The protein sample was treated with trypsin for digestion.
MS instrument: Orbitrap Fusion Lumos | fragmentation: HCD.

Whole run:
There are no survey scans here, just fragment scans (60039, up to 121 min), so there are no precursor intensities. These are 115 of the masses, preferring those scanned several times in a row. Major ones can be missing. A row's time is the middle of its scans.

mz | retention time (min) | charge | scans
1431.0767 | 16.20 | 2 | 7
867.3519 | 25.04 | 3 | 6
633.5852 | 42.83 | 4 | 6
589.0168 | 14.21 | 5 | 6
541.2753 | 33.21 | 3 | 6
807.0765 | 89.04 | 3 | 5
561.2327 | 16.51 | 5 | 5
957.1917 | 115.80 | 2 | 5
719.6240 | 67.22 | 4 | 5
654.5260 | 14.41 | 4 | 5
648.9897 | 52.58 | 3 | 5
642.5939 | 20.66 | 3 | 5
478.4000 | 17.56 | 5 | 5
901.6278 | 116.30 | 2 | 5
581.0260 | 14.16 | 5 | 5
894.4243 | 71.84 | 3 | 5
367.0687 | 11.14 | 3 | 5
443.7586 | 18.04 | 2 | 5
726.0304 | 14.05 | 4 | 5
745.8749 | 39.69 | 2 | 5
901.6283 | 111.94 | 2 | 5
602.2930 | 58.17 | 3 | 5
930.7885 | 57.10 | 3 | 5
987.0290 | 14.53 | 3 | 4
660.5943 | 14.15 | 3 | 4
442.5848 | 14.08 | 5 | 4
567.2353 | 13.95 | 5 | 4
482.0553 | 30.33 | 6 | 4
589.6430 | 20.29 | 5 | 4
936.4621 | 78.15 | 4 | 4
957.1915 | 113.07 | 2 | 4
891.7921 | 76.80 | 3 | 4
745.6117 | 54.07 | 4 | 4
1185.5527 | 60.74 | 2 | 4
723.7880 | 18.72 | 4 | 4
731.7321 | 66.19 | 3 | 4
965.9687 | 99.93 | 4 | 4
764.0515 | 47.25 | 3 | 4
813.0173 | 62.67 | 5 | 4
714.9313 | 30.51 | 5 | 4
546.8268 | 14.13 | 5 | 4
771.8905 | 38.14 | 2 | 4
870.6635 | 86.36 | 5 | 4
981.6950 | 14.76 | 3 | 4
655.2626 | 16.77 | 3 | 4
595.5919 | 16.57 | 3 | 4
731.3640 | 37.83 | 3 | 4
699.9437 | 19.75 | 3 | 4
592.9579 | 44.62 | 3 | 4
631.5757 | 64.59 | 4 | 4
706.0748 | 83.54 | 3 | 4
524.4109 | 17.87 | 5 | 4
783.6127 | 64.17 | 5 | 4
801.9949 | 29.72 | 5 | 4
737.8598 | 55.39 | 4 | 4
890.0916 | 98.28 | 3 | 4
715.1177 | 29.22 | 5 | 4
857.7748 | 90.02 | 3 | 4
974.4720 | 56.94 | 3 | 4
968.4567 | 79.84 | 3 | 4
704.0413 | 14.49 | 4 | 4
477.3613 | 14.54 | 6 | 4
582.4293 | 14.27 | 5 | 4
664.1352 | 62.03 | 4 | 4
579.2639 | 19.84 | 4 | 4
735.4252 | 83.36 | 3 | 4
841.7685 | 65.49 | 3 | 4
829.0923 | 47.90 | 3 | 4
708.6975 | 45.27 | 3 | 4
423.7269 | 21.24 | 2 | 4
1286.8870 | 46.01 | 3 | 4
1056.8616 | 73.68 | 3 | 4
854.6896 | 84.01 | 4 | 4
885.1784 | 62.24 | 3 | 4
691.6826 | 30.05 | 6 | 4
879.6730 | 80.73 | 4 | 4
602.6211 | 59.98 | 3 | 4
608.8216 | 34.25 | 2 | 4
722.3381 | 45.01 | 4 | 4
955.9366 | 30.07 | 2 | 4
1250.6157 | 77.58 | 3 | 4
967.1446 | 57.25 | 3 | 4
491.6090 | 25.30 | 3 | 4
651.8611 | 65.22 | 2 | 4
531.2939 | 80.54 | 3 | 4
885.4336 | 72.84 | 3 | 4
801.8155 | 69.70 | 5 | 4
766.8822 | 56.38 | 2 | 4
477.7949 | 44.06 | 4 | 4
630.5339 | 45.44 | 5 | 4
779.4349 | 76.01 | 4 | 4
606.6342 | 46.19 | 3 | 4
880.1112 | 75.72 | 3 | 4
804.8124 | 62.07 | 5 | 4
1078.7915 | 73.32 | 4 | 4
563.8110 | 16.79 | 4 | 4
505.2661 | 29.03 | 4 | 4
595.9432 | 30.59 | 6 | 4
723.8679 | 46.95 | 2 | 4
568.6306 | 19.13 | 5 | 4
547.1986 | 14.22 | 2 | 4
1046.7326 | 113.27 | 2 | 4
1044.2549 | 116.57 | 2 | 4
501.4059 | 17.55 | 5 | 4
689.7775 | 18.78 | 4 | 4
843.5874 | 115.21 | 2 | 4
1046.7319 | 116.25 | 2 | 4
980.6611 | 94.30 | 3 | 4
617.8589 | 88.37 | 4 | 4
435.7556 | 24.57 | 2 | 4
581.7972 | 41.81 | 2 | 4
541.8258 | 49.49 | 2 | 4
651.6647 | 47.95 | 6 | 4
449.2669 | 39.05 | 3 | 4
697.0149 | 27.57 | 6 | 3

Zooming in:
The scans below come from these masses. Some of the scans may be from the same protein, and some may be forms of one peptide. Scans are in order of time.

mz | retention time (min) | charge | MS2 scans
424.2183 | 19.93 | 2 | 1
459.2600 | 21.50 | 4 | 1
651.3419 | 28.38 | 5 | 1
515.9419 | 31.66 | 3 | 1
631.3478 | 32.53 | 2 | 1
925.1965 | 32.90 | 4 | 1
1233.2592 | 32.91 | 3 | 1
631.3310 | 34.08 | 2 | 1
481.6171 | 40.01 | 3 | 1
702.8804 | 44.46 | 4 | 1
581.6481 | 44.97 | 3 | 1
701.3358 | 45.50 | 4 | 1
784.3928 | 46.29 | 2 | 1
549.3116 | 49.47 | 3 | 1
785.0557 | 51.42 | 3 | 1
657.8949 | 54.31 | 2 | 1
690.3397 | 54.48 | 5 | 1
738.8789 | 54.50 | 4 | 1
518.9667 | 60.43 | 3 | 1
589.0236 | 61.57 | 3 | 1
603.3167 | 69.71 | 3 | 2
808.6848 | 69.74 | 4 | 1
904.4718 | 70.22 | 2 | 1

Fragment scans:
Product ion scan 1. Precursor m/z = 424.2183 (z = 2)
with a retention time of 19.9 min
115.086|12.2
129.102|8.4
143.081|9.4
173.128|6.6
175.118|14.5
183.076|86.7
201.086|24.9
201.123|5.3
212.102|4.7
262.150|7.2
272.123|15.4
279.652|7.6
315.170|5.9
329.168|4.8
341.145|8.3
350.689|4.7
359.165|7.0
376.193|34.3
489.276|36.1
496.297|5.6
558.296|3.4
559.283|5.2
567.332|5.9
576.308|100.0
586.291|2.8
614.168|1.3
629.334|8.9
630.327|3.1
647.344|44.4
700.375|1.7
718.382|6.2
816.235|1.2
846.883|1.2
Assignment: EAQGLSSR
Certainty: very weak, 35%
Could also be: EAVFEPR, very weak, 35%; other, very weak, 30%
More than one sequence is compatible with the scan.
Fragment ions, assuming the first:
| m/z | ion |
|---|---|
| 175.118 | y1 |
| 262.150 | y2 |
| 647.344 | y6 |
| 718.382 | y7 |
| 201.086 | b2 |
| 629.334 | y6-H2O |
| 315.170 | y6-H2O++ |
| 700.375 | y7-H2O |
| 350.689 | y7-H2O++ |
| 183.076 | b2-H2O |
| 173.128 | int(LS-CO) |
| 201.123 | int(LS) |

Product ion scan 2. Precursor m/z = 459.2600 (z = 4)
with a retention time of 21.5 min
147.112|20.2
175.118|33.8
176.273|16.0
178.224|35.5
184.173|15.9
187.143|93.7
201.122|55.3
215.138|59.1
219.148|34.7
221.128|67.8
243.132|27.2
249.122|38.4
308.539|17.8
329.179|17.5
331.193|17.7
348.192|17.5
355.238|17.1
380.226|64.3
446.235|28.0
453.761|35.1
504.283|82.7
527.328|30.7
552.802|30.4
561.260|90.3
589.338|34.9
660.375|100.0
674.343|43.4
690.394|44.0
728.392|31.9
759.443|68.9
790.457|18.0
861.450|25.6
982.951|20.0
Assignment: TLKEGQAVTFVATRGQK
Certainty: very strong, 99%
Could also be: n/a
Fragment ions:
| m/z | ion |
|---|---|
| 147.112 | y1 |
| 589.338 | y5 |
| 660.375 | y6 |
| 759.443 | y7 |
| 380.226 | y7++ |
| 453.761 | y8++ |
| 504.283 | y9++ |
| 215.138 | b2 |
| 329.179 | b6++ |
| 728.392 | b7 |
| 187.143 | a2 |
| 201.122 | int(VT) |
| 221.128 | int(TF-CO) |
| 249.122 | int(TF) |
| 348.192 | int(VTF) |

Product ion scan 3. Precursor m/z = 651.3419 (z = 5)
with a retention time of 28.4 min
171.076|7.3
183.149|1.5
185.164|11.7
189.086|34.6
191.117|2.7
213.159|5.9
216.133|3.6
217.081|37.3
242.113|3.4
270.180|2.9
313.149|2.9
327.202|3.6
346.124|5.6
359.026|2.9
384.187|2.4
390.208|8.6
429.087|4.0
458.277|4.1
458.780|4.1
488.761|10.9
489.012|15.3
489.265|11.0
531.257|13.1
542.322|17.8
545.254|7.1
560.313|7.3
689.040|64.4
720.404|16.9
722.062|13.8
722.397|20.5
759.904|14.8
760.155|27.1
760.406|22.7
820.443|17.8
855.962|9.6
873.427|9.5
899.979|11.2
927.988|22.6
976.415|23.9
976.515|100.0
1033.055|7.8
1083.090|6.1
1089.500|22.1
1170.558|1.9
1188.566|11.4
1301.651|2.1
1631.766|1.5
Assignment: SEEESKTAGGIVLPGSAAEKPNRGEVVAVGTGR
Certainty: strong, 90%
Could also be: n/a
Fragment ions:
| m/z | ion |
|---|---|
| 390.208 | y4 |
| 560.313 | y6 |
| 720.404 | y14++ |
| 820.443 | y16++ |
| 855.962 | y17++ |
| 927.988 | y19++ |
| 976.515 | y20++ |
| 1033.055 | y21++ |
| 689.040 | y21+++ |
| 722.062 | y22+++ |
| 217.081 | b2 |
| 346.124 | b3 |
| 976.415 | b10 |
| 1089.500 | b11 |
| 545.254 | b11++ |
| 1188.566 | b12 |
| 1301.651 | b13 |
| 1170.558 | b12-H2O |
| 189.086 | a2 |
| 185.164 | int(IV-CO) |
| 213.159 | int(IV) |
| 216.133 | int(SK) |
| 242.113 | int(PGS) |
| 270.180 | int(GIV) |
| 313.149 | int(PGSA) |
| 327.202 | int(GGIV) |
| 384.187 | int(PGSAA) |
| 722.397 | y22+++ 13C |

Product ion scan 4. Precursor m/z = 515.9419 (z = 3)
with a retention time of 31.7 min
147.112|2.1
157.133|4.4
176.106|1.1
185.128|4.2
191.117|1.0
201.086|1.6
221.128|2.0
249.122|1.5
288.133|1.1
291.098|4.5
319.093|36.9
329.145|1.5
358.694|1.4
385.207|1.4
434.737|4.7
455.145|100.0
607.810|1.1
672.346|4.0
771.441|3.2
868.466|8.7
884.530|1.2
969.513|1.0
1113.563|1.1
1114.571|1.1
Assignment: IAFTGSTPVGSHIMK
Certainty: very strong, 99%
Could also be: n/a
Fragment ions:
| m/z | ion |
|---|---|
| 147.112 | y1 |
| 672.346 | y6 |
| 868.466 | y8 |
| 434.737 | y8++ |
| 969.513 | y9 |
| 1113.563 | y11 |
| 607.810 | y12++ |
| 185.128 | b2 |
| 157.133 | a2 |
| 1114.571 | y11 13C |

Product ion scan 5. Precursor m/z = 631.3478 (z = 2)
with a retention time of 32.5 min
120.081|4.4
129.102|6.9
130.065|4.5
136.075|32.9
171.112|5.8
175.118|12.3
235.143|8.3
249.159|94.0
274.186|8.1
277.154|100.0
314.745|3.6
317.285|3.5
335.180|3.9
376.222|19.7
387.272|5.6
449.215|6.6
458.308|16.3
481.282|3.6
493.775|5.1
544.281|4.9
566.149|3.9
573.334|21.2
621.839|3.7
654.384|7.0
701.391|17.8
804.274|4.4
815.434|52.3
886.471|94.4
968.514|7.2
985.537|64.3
Assignment: LYVANQDALVR
Certainty: very strong, 99%
Could also be: n/a
Fragment ions:
| m/z | ion |
|---|---|
| 175.118 | y1 |
| 274.186 | y2 |
| 387.272 | y3 |
| 458.308 | y4 |
| 573.334 | y5 |
| 701.391 | y6 |
| 815.434 | y7 |
| 886.471 | y8 |
| 985.537 | y9 |
| 277.154 | b2 |
| 376.222 | b3 |
| 968.514 | y9-NH3 |
| 249.159 | a2 |
| 171.112 | int(VA) |
| 136.075 | immonium Y |

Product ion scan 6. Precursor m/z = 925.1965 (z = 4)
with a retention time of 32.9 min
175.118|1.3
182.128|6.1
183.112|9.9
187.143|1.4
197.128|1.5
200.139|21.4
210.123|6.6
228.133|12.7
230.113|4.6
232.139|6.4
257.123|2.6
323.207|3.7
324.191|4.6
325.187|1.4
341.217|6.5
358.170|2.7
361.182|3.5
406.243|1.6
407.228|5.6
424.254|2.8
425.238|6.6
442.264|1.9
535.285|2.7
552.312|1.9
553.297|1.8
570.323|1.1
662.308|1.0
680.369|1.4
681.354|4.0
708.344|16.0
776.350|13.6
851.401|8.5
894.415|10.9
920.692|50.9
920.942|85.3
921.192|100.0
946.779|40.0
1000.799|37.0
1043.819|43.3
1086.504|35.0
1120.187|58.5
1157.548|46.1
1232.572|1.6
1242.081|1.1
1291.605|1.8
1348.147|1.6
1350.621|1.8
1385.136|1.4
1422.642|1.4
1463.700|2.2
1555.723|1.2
Assignment: QVLTQQYGVESSRVDSVGYGETRPVADNATEEGR
Certainty: strong, 90%
Could also be: n/a
Fragment ions:
| m/z | ion |
|---|---|
| 175.118 | y1 |
| 232.139 | y2 |
| 361.182 | y3 |
| 662.308 | y6 |
| 776.350 | y7 |
| 708.344 | y13++ |
| 851.401 | y24+++ |
| 894.415 | y25+++ |
| 1000.799 | y28+++ |
| 1157.548 | y32+++ |
| 228.133 | b2 |
| 341.217 | b3 |
| 442.264 | b4 |
| 570.323 | b5 |
| 1555.723 | y29-H2O++ |
| 210.123 | b2-H2O |
| 323.207 | b3-H2O |
| 324.191 | b3-NH3 |
| 424.254 | b4-H2O |
| 425.238 | b4-NH3 |
| 552.312 | b5-H2O |
| 553.297 | b5-NH3 |
| 680.369 | b6-H2O |
| 681.354 | b6-NH3 |
| 200.139 | a2 |
| 920.692 | parent-H2O++++ |
| 920.942 | parent-NH3++++ |
| 197.128 | int(PV) |
| 230.113 | int(TQ) |
| 257.123 | int(QQ) |
| 358.170 | int(TQQ) |
| 921.192 | parent-NH3++++ 13C |

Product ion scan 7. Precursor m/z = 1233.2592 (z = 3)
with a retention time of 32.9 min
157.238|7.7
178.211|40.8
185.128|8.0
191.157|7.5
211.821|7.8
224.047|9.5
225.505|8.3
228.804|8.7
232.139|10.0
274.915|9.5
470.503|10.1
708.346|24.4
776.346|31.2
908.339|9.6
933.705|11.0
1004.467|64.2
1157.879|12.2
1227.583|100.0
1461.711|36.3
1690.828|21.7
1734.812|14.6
Same neutral mass as scan 6, at another charge and at about the same time. Recurring here: scan 6's y2, y7 and y13++.
Assignment: QVLTQQYGVESSRVDSVGYGETRPVADNATEEGR
Certainty: weak, 60%
Could also be: other, weak, 40%
Fragment ions:
| m/z | ion |
|---|---|
| 232.139 | y2 |
| 776.346 | y7 |
| 708.346 | y13++ |
| 1004.467 | y19++ |
| 1690.828 | b15 |
| 1461.711 | b27++ |
| 1227.583 | parent-NH3+++ |

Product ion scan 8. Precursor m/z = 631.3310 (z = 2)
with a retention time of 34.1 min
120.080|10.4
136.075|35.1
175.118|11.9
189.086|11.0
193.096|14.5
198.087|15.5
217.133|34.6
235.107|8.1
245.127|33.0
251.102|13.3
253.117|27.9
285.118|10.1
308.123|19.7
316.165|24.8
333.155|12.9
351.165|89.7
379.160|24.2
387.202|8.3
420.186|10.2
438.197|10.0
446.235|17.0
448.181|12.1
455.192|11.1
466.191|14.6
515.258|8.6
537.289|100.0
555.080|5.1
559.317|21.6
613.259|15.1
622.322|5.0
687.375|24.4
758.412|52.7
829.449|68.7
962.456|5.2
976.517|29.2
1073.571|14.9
Assignment: STPFAAQIAAER
Certainty: very strong, 99%
Could also be: n/a
Fragment ions:
| m/z | ion |
|---|---|
| 175.118 | y1 |
| 446.235 | y4 |
| 559.317 | y5 |
| 687.375 | y6 |
| 758.412 | y7 |
| 829.449 | y8 |
| 976.517 | y9 |
| 1073.571 | y10 |
| 537.289 | y10++ |
| 189.086 | b2 |
| 622.322 | parent-H2O++ |
| 217.133 | int(PF-CO) |
| 245.127 | int(PF) |
| 316.165 | int(PFA) |
| 387.202 | int(PFAA) |
| 515.258 | int(PFAAQ) |
| 120.080 | immonium F |

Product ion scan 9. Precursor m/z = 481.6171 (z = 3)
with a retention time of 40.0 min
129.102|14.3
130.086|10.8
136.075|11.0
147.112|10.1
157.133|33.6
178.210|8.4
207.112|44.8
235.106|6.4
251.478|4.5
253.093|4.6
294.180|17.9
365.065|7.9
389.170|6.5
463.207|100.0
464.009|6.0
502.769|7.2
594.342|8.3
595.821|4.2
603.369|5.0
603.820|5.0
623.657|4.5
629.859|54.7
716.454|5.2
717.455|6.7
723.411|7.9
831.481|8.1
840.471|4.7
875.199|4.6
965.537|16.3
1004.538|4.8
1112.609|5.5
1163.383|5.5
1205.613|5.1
Assignment: ALAADRPVLIEFK
Certainty: strong, 90%
Could also be: n/a
Fragment ions:
| m/z | ion |
|---|---|
| 147.112 | y1 |
| 294.180 | y2 |
| 594.342 | y10++ |
| 629.859 | y11++ |
| 129.102 | y1-H2O |
| 130.086 | y1-NH3 |
| 157.133 | a2 |

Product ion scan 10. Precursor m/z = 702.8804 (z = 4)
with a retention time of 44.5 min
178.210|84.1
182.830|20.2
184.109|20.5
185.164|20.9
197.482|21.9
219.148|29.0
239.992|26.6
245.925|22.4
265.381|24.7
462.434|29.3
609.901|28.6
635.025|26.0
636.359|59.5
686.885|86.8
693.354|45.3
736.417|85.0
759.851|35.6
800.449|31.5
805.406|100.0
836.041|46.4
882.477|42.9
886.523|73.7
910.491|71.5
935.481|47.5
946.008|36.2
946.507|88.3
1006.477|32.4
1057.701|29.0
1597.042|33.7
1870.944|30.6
Assignment: VLKDEGYIAGYQVTGEAKPSLSIELK
Certainty: strong, 90%
Could also be: n/a
Fragment ions:
| m/z | ion |
|---|---|
| 886.523 | y8 |
| 636.359 | y12++ |
| 686.885 | y13++ |
| 736.417 | y14++ |
| 800.449 | y15++ |
| 910.491 | y17++ |
| 946.008 | y18++ |
| 805.406 | b7 |
| 185.164 | a2 |

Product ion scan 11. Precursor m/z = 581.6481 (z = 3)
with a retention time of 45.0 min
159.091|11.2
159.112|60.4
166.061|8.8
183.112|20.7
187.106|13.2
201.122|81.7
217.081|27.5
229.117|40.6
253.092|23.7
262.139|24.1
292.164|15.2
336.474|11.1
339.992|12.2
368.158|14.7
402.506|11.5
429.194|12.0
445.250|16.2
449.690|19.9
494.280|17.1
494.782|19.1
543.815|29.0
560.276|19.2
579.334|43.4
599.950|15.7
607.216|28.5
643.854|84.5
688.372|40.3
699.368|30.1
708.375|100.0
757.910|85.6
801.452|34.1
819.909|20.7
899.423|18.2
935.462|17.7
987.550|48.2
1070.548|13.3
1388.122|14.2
Assignment: EVVEEAVSVIKDAQAR
Certainty: very strong, 99%
Could also be: n/a
Fragment ions:
| m/z | ion |
|---|---|
| 445.250 | y4 |
| 560.276 | y5 |
| 688.372 | y6 |
| 801.452 | y7 |
| 987.550 | y9 |
| 494.280 | y9++ |
| 543.815 | y10++ |
| 579.334 | y11++ |
| 643.854 | y12++ |
| 708.375 | y13++ |
| 757.910 | y14++ |
| 229.117 | b2 |
| 699.368 | y13-H2O++ |
| 201.122 | a2 |
| 159.112 | int(VS-CO) |
| 187.106 | int(VS) |
| 429.194 | int(VEEA) |
| 494.782 | y9++ 13C |

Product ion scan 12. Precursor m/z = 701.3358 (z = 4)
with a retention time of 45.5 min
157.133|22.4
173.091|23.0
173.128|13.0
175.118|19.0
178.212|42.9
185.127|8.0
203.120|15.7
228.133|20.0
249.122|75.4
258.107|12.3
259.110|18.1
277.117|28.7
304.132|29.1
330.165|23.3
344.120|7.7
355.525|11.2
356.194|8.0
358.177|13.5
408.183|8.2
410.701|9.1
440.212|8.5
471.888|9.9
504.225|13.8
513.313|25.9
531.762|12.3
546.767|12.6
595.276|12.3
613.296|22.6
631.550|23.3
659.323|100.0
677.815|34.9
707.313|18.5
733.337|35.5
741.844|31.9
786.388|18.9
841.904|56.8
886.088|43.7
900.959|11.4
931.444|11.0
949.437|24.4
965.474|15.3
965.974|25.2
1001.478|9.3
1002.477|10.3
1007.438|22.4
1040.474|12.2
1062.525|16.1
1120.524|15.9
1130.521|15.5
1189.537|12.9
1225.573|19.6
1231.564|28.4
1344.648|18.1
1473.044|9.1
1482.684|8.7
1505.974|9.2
Assignment: FESTRQEELSLQEYLELC(+57.02)KEDR
Certainty: very strong, 99%
Could also be: n/a
Fragment ions:
| m/z | ion |
|---|---|
| 175.118 | y1 |
| 707.313 | y5 |
| 410.701 | y6++ |
| 949.437 | y7 |
| 1062.525 | y8 |
| 531.762 | y8++ |
| 1225.573 | y9 |
| 613.296 | y9++ |
| 677.815 | y10++ |
| 1482.684 | y11 |
| 741.844 | y11++ |
| 841.904 | y13++ |
| 277.117 | b2 |
| 1007.438 | b8 |
| 504.225 | b8++ |
| 1120.524 | b9 |
| 733.337 | y11-NH3++ |
| 259.110 | b2-H2O |
| 1189.537 | b10-H2O |
| 595.276 | b10-H2O++ |
| 249.122 | a2 |
| 258.107 | int(QE) |
| 330.165 | int(ELS) |
Probably mixed in: TAMVQNLLTEDNLPSYHR (3+, m/z 701.35): b2 173.091, b3 304.132, y5 659.323, y8 1001.478, y9 1130.521, y10 1231.564, y11 1344.648

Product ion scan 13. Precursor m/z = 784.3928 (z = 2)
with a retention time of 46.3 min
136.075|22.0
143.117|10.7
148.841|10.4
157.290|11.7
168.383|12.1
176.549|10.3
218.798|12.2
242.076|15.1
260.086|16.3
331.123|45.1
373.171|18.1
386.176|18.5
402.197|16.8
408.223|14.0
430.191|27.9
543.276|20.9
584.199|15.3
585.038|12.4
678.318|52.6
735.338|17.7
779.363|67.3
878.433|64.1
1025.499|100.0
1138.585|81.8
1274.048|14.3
Assignment: (+57.02)-SDAVLFVTPEYNR
Certainty: moderate, 75%
Could also be: other, very weak, 25%
Fragment ions:
| m/z | ion |
|---|---|
| 678.318 | y5 |
| 779.363 | y6 |
| 878.433 | y7 |
| 1025.499 | y8 |
| 1138.585 | y9 |
| 260.086 | b2 |
| 331.123 | b3 |
| 430.191 | b4 |
| 543.276 | b5 |
| 242.076 | b2-H2O |
| 402.197 | a4 |
| 136.075 | immonium Y |

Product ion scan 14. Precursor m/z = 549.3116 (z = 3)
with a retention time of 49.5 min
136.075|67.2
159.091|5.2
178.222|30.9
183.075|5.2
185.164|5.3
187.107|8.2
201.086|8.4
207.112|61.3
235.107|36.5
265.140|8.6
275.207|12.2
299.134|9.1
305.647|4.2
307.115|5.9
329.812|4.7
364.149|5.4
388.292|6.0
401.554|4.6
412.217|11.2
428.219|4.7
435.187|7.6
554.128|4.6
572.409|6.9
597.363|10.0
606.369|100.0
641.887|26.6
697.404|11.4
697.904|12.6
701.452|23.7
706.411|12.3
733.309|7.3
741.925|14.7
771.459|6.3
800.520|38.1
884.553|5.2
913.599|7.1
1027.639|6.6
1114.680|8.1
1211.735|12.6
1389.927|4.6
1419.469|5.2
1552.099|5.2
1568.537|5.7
Assignment: YAEAPSNIVEALVK(+14.02)K
Certainty: very weak, 30%
Could also be: YAEAPSNIVE(+14.02)ALVKK, very weak, 10%; other, weak, 60%
The doubt is over which residue is modified.
Fragment ions, assuming the first:
| m/z | ion |
|---|---|
| 388.292 | y3 |
| 572.409 | y5 |
| 701.452 | y6 |
| 800.520 | y7 |
| 913.599 | y8 |
| 1027.639 | y9 |
| 1114.680 | y10 |
| 1211.735 | y11 |
| 606.369 | y11++ |
| 641.887 | y12++ |
| 706.411 | y13++ |
| 741.925 | y14++ |
| 235.107 | b2 |
| 364.149 | b3 |
| 435.187 | b4 |
| 733.309 | b7 |
| 597.363 | y11-H2O++ |
| 697.404 | y13-H2O++ |
| 697.904 | y13-NH3++ |
| 207.112 | a2 |
| 183.075 | int(AE-H2O) |
| 201.086 | int(AE) |
| 299.134 | int(PSN) |
| 412.217 | int(PSNI) |
| 136.075 | immonium Y |

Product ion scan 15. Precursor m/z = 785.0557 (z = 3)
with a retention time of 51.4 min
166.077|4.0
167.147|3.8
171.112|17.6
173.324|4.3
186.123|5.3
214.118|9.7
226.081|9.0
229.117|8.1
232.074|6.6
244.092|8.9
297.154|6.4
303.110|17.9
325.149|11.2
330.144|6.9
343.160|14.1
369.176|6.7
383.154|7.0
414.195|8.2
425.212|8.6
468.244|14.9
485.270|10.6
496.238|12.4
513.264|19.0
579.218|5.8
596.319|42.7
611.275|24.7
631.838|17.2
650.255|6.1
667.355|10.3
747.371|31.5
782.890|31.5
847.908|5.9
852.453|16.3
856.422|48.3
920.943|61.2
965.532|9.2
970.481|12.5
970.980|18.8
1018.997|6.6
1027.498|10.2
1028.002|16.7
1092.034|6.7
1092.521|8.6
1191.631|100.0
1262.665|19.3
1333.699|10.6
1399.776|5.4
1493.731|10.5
Assignment: GIENVEFAC(+57.02)AAPE(+14.02)VLKGEYSR
Certainty: weak, 60%
Could also be: GIENVEFAC(+57.02)AAPEVLK(+14.02)GEYSR, very weak, 10%; other, very weak, 30%
The doubt is over which residue is modified.
Fragment ions, assuming the first:
| m/z | ion |
|---|---|
| 425.212 | y3 |
| 611.275 | y5 |
| 852.453 | y7 |
| 1191.631 | y10 |
| 596.319 | y10++ |
| 1262.665 | y11 |
| 631.838 | y11++ |
| 1333.699 | y12 |
| 667.355 | y12++ |
| 1493.731 | y13 |
| 747.371 | y13++ |
| 782.890 | y14++ |
| 856.422 | y15++ |
| 920.943 | y16++ |
| 970.481 | y17++ |
| 1027.498 | y18++ |
| 171.112 | b2 |
| 414.195 | b4 |
| 513.264 | b5 |
| 847.908 | y15-NH3++ |
| 496.238 | b5-NH3 |
| 485.270 | a5 |
| 186.123 | int(KG) |
| 214.118 | int(NV) |
| 226.081 | int(EN-H2O) |
| 229.117 | int(VE) |
| 232.074 | int(AC(+57.02)) |
| 244.092 | int(EN) |
| 303.110 | int(AC(+57.02)A) |
| 325.149 | int(ENV-H2O) |
| 343.160 | int(ENV) |
| 970.980 | y17++ 13C |
| 1028.002 | y18++ 13C |

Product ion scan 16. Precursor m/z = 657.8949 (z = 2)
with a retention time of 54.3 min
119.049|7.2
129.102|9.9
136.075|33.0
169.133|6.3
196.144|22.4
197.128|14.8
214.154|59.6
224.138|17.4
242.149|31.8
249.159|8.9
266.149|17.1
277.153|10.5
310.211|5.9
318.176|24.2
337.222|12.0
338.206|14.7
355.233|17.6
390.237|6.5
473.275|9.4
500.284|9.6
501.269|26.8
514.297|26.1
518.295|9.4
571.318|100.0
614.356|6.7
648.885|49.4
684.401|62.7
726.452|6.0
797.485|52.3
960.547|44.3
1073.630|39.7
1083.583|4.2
Assignment: QILYLLGPVGGGK
Certainty: very strong, 99%
Could also be: n/a
Fragment ions:
| m/z | ion |
|---|---|
| 318.176 | y4 |
| 514.297 | y6 |
| 571.318 | y7 |
| 684.401 | y8 |
| 797.485 | y9 |
| 960.547 | y10 |
| 1073.630 | y11 |
| 242.149 | b2 |
| 355.233 | b3 |
| 518.295 | b4 |
| 129.102 | y1-H2O |
| 224.138 | b2-H2O |
| 337.222 | b3-H2O |
| 338.206 | b3-NH3 |
| 500.284 | b4-H2O |
| 501.269 | b4-NH3 |
| 614.356 | b5-NH3 |
| 726.452 | b6-H2O |
| 214.154 | a2 |
| 648.885 | parent-H2O++ |
| 169.133 | int(PV-CO) |
| 197.128 | int(PV) |
| 249.159 | int(LY-CO) |
| 277.153 | int(LY) |
| 390.237 | int(ILY) |
| 136.075 | immonium Y |

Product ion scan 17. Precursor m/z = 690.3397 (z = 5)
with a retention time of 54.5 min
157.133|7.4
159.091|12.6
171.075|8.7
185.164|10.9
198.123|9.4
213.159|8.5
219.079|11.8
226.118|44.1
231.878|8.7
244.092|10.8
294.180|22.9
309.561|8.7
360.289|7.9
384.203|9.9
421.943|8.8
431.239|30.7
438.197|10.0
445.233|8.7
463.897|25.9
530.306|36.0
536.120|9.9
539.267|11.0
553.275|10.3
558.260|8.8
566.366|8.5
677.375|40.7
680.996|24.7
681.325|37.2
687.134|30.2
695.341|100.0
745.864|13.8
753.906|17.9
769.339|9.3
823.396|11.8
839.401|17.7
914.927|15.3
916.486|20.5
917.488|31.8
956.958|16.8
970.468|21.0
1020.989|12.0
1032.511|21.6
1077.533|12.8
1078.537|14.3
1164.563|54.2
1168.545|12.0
Assignment: QSGVVKWFN(+0.98)DEKGYGFITPQSGDDLFVHFK as its M+1 isotope
Certainty: moderate, 70%
Could also be: Q(+0.98)SGVVKWFNDEKGYGFITPQSGDDLFVHFK as its M+1 isotope, very weak, 10%; QSGVVKWFNDEKGYGFITPQSGDDLFVHFK as its M+2 isotope, very weak, 5%
Either deamidation, or the instrument picked a heavier isotope.
Fragment ions, assuming the first:
| m/z | ion |
|---|---|
| 294.180 | y2 |
| 431.239 | y3 |
| 530.306 | y4 |
| 677.375 | y5 |
| 1077.533 | y9 |
| 539.267 | y9++ |
| 1164.563 | y10 |
| 695.341 | y12++ |
| 463.897 | y12+++ |
| 745.864 | y13++ |
| 1078.537 | y19++ |
| 970.468 | b17-NH3++ |
| 1020.989 | b18-NH3++ |
| 198.123 | int(PQ-CO) |
| 226.118 | int(PQ) |
| 384.203 | int(FVH) |
| 159.091 | immonium W |

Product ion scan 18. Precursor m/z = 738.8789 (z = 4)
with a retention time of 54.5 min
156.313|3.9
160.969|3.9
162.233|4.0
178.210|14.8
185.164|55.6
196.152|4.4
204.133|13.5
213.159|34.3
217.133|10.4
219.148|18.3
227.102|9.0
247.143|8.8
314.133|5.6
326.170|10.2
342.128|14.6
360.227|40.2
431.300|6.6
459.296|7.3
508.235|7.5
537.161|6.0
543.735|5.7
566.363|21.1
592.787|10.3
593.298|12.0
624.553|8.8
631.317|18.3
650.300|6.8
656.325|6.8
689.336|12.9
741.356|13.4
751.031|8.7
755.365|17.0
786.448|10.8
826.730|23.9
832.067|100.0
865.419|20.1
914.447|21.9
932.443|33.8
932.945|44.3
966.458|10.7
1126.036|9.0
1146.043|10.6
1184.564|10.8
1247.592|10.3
Assignment: VIFVPFSNGKPAGEPIDFATGFRGEDGK
Certainty: strong, 90%
Could also be: n/a
Fragment ions:
| m/z | ion |
|---|---|
| 204.133 | y2 |
| 865.419 | y8 |
| 966.458 | y9 |
| 1184.564 | y11 |
| 592.787 | y11++ |
| 650.300 | y12++ |
| 755.365 | y14++ |
| 932.443 | y18++ |
| 1247.592 | y24++ |
| 832.067 | y24+++ |
| 213.159 | b2 |
| 360.227 | b3 |
| 459.296 | b4 |
| 185.164 | a2 |
| 431.300 | a4 |
| 219.148 | int(FV-CO) |
| 227.102 | int(EP) |
| 247.143 | int(FV) |
| 326.170 | int(PID) |
| 631.317 | int(PFSNGK) |
| 932.945 | y18++ 13C |

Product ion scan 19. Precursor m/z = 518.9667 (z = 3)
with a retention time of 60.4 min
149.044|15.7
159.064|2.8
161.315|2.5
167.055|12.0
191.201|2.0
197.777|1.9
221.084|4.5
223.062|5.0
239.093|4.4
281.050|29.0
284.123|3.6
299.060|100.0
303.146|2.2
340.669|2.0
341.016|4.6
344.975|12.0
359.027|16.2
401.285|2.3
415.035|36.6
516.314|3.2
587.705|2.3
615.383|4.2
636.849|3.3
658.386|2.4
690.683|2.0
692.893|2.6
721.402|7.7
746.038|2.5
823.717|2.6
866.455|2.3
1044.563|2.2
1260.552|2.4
Assignment: LGLDAALDKAADLLR
Certainty: strong, 90%
Could also be: n/a
Fragment ions:
| m/z | ion |
|---|---|
| 401.285 | y3 |
| 516.314 | y4 |
| 658.386 | y6 |
| 692.893 | y13++ |
| 721.402 | y14++ |

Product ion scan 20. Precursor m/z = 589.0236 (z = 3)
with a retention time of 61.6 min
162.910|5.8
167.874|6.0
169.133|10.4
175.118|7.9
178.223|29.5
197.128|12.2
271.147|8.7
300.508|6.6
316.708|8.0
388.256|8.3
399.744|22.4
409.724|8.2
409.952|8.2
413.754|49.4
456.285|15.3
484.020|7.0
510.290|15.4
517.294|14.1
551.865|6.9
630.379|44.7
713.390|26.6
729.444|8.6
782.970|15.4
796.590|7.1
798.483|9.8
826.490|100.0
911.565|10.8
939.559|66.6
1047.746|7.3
Assignment: ISNIRELLPVLEAVAK
Certainty: very strong, 99%
Could also be: n/a
Fragment ions:
| m/z | ion |
|---|---|
| 388.256 | y4 |
| 517.294 | y5 |
| 630.379 | y6 |
| 729.444 | y7 |
| 413.754 | y8++ |
| 782.970 | y14++ |
| 713.390 | b6 |
| 939.559 | b8 |
| 510.290 | b9-NH3++ |
| 911.565 | a8 |
| 169.133 | int(PV-CO) |
| 197.128 | int(PV) |

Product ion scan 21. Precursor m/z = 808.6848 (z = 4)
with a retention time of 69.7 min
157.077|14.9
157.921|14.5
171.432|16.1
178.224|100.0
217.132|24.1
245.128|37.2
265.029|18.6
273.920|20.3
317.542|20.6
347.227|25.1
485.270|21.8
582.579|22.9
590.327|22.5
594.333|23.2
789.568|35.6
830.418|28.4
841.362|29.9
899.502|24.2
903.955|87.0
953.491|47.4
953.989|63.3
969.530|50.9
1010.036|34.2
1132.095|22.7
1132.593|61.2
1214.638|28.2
Assignment: KVSLELGGNAPFIVFDDADLDKAVEGAIISK
Certainty: weak, 60%
Could also be: other, weak, 40%
Fragment ions:
| m/z | ion |
|---|---|
| 347.227 | y3 |
| 830.418 | y16++ |
| 903.955 | y17++ |
| 953.491 | y18++ |
| 1010.036 | y19++ |
| 1132.095 | y21++ |
| 969.530 | b10 |
| 485.270 | b10++ |
| 953.989 | y18++ 13C |

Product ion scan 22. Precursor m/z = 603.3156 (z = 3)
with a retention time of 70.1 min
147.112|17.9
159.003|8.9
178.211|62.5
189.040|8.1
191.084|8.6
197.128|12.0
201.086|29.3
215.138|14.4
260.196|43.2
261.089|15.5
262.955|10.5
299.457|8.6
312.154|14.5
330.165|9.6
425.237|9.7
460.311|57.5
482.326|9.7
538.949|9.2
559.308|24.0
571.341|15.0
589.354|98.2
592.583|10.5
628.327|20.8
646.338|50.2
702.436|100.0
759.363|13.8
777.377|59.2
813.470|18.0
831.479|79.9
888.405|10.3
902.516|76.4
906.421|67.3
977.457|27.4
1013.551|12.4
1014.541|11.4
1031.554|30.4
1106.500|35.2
Assignment: KTSLESMEAEIESLLK
Certainty: very strong, 99%
Could also be: n/a
Fragment ions:
| m/z | ion |
|---|---|
| 147.112 | y1 |
| 260.196 | y2 |
| 460.311 | y4 |
| 589.354 | y5 |
| 702.436 | y6 |
| 831.479 | y7 |
| 902.516 | y8 |
| 1031.554 | y9 |
| 559.308 | b5 |
| 646.338 | b6 |
| 777.377 | b7 |
| 906.421 | b8 |
| 977.457 | b9 |
| 1106.500 | b10 |
| 571.341 | y5-H2O |
| 813.470 | y7-H2O |
| 1013.551 | y9-H2O |
| 1014.541 | y9-NH3 |
| 628.327 | b6-H2O |
| 759.363 | b7-H2O |
| 888.405 | b8-H2O |
| 201.086 | int(EA) |
| 261.089 | int(ME) |
| 312.154 | int(SLE-H2O) |
| 330.165 | int(SLE) |

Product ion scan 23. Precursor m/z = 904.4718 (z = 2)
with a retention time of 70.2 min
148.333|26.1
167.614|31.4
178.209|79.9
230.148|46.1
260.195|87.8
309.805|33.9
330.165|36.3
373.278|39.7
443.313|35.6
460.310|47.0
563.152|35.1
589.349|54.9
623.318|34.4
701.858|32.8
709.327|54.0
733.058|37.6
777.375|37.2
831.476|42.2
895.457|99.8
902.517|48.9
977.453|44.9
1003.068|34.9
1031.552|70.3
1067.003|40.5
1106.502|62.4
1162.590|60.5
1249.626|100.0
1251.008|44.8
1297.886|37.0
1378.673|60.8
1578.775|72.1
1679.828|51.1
Same neutral mass as scan 22, in a different charge state and at about the same time. The peaks in common include that scan's b9, b10, y2, y4, y5, y7, y8 and y9.
Assignment: KTSLESMEAEIESLLK
Certainty: very strong, 99%
Could also be: n/a
Fragment ions:
| m/z | ion |
|---|---|
| 260.195 | y2 |
| 373.278 | y3 |
| 460.310 | y4 |
| 589.349 | y5 |
| 831.476 | y7 |
| 902.517 | y8 |
| 1031.552 | y9 |
| 1162.590 | y10 |
| 1249.626 | y11 |
| 1378.673 | y12 |
| 1578.775 | y14 |
| 1679.828 | y15 |
| 230.148 | b2 |
| 777.375 | b7 |
| 977.453 | b9 |
| 1106.502 | b10 |
| 709.327 | b13-H2O++ |
| 895.457 | parent-H2O++ |
| 330.165 | int(SLE) |

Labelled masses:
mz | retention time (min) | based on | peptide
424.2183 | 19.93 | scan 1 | EAQGLSSR (only a guess)
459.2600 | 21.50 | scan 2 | TLKEGQAVTFVATRGQK
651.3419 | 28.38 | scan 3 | SEEESKTAGGIVLPGSAAEKPNRGEVVAVGTGR
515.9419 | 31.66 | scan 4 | IAFTGSTPVGSHIMK
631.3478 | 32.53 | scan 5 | LYVANQDALVR
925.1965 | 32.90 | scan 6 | QVLTQQYGVESSRVDSVGYGETRPVADNATEEGR
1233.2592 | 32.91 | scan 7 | QVLTQQYGVESSRVDSVGYGETRPVADNATEEGR (uncertain)
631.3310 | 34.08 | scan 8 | STPFAAQIAAER
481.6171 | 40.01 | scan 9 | ALAADRPVLIEFK
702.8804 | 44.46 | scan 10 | VLKDEGYIAGYQVTGEAKPSLSIELK
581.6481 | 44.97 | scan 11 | EVVEEAVSVIKDAQAR
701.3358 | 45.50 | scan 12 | FESTRQEELSLQEYLELC(+57.02)KEDR
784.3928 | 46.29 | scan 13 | (+57.02)-SDAVLFVTPEYNR (uncertain)
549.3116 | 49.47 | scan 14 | YAEAPSNIVEALVK(+14.02)K (only a guess)
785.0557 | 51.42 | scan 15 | GIENVEFAC(+57.02)AAPE(+14.02)VLKGEYSR (uncertain)
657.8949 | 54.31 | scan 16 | QILYLLGPVGGGK
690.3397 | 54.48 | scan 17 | QSGVVKWFN(+0.98)DEKGYGFITPQSGDDLFVHFK as its M+1 isotope (uncertain)
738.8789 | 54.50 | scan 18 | VIFVPFSNGKPAGEPIDFATGFRGEDGK
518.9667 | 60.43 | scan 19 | LGLDAALDKAADLLR
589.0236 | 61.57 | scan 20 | ISNIRELLPVLEAVAK
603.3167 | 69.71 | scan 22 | KTSLESMEAEIESLLK
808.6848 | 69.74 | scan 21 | KVSLELGGNAPFIVFDDADLDKAVEGAIISK (uncertain)
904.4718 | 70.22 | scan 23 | KTSLESMEAEIESLLK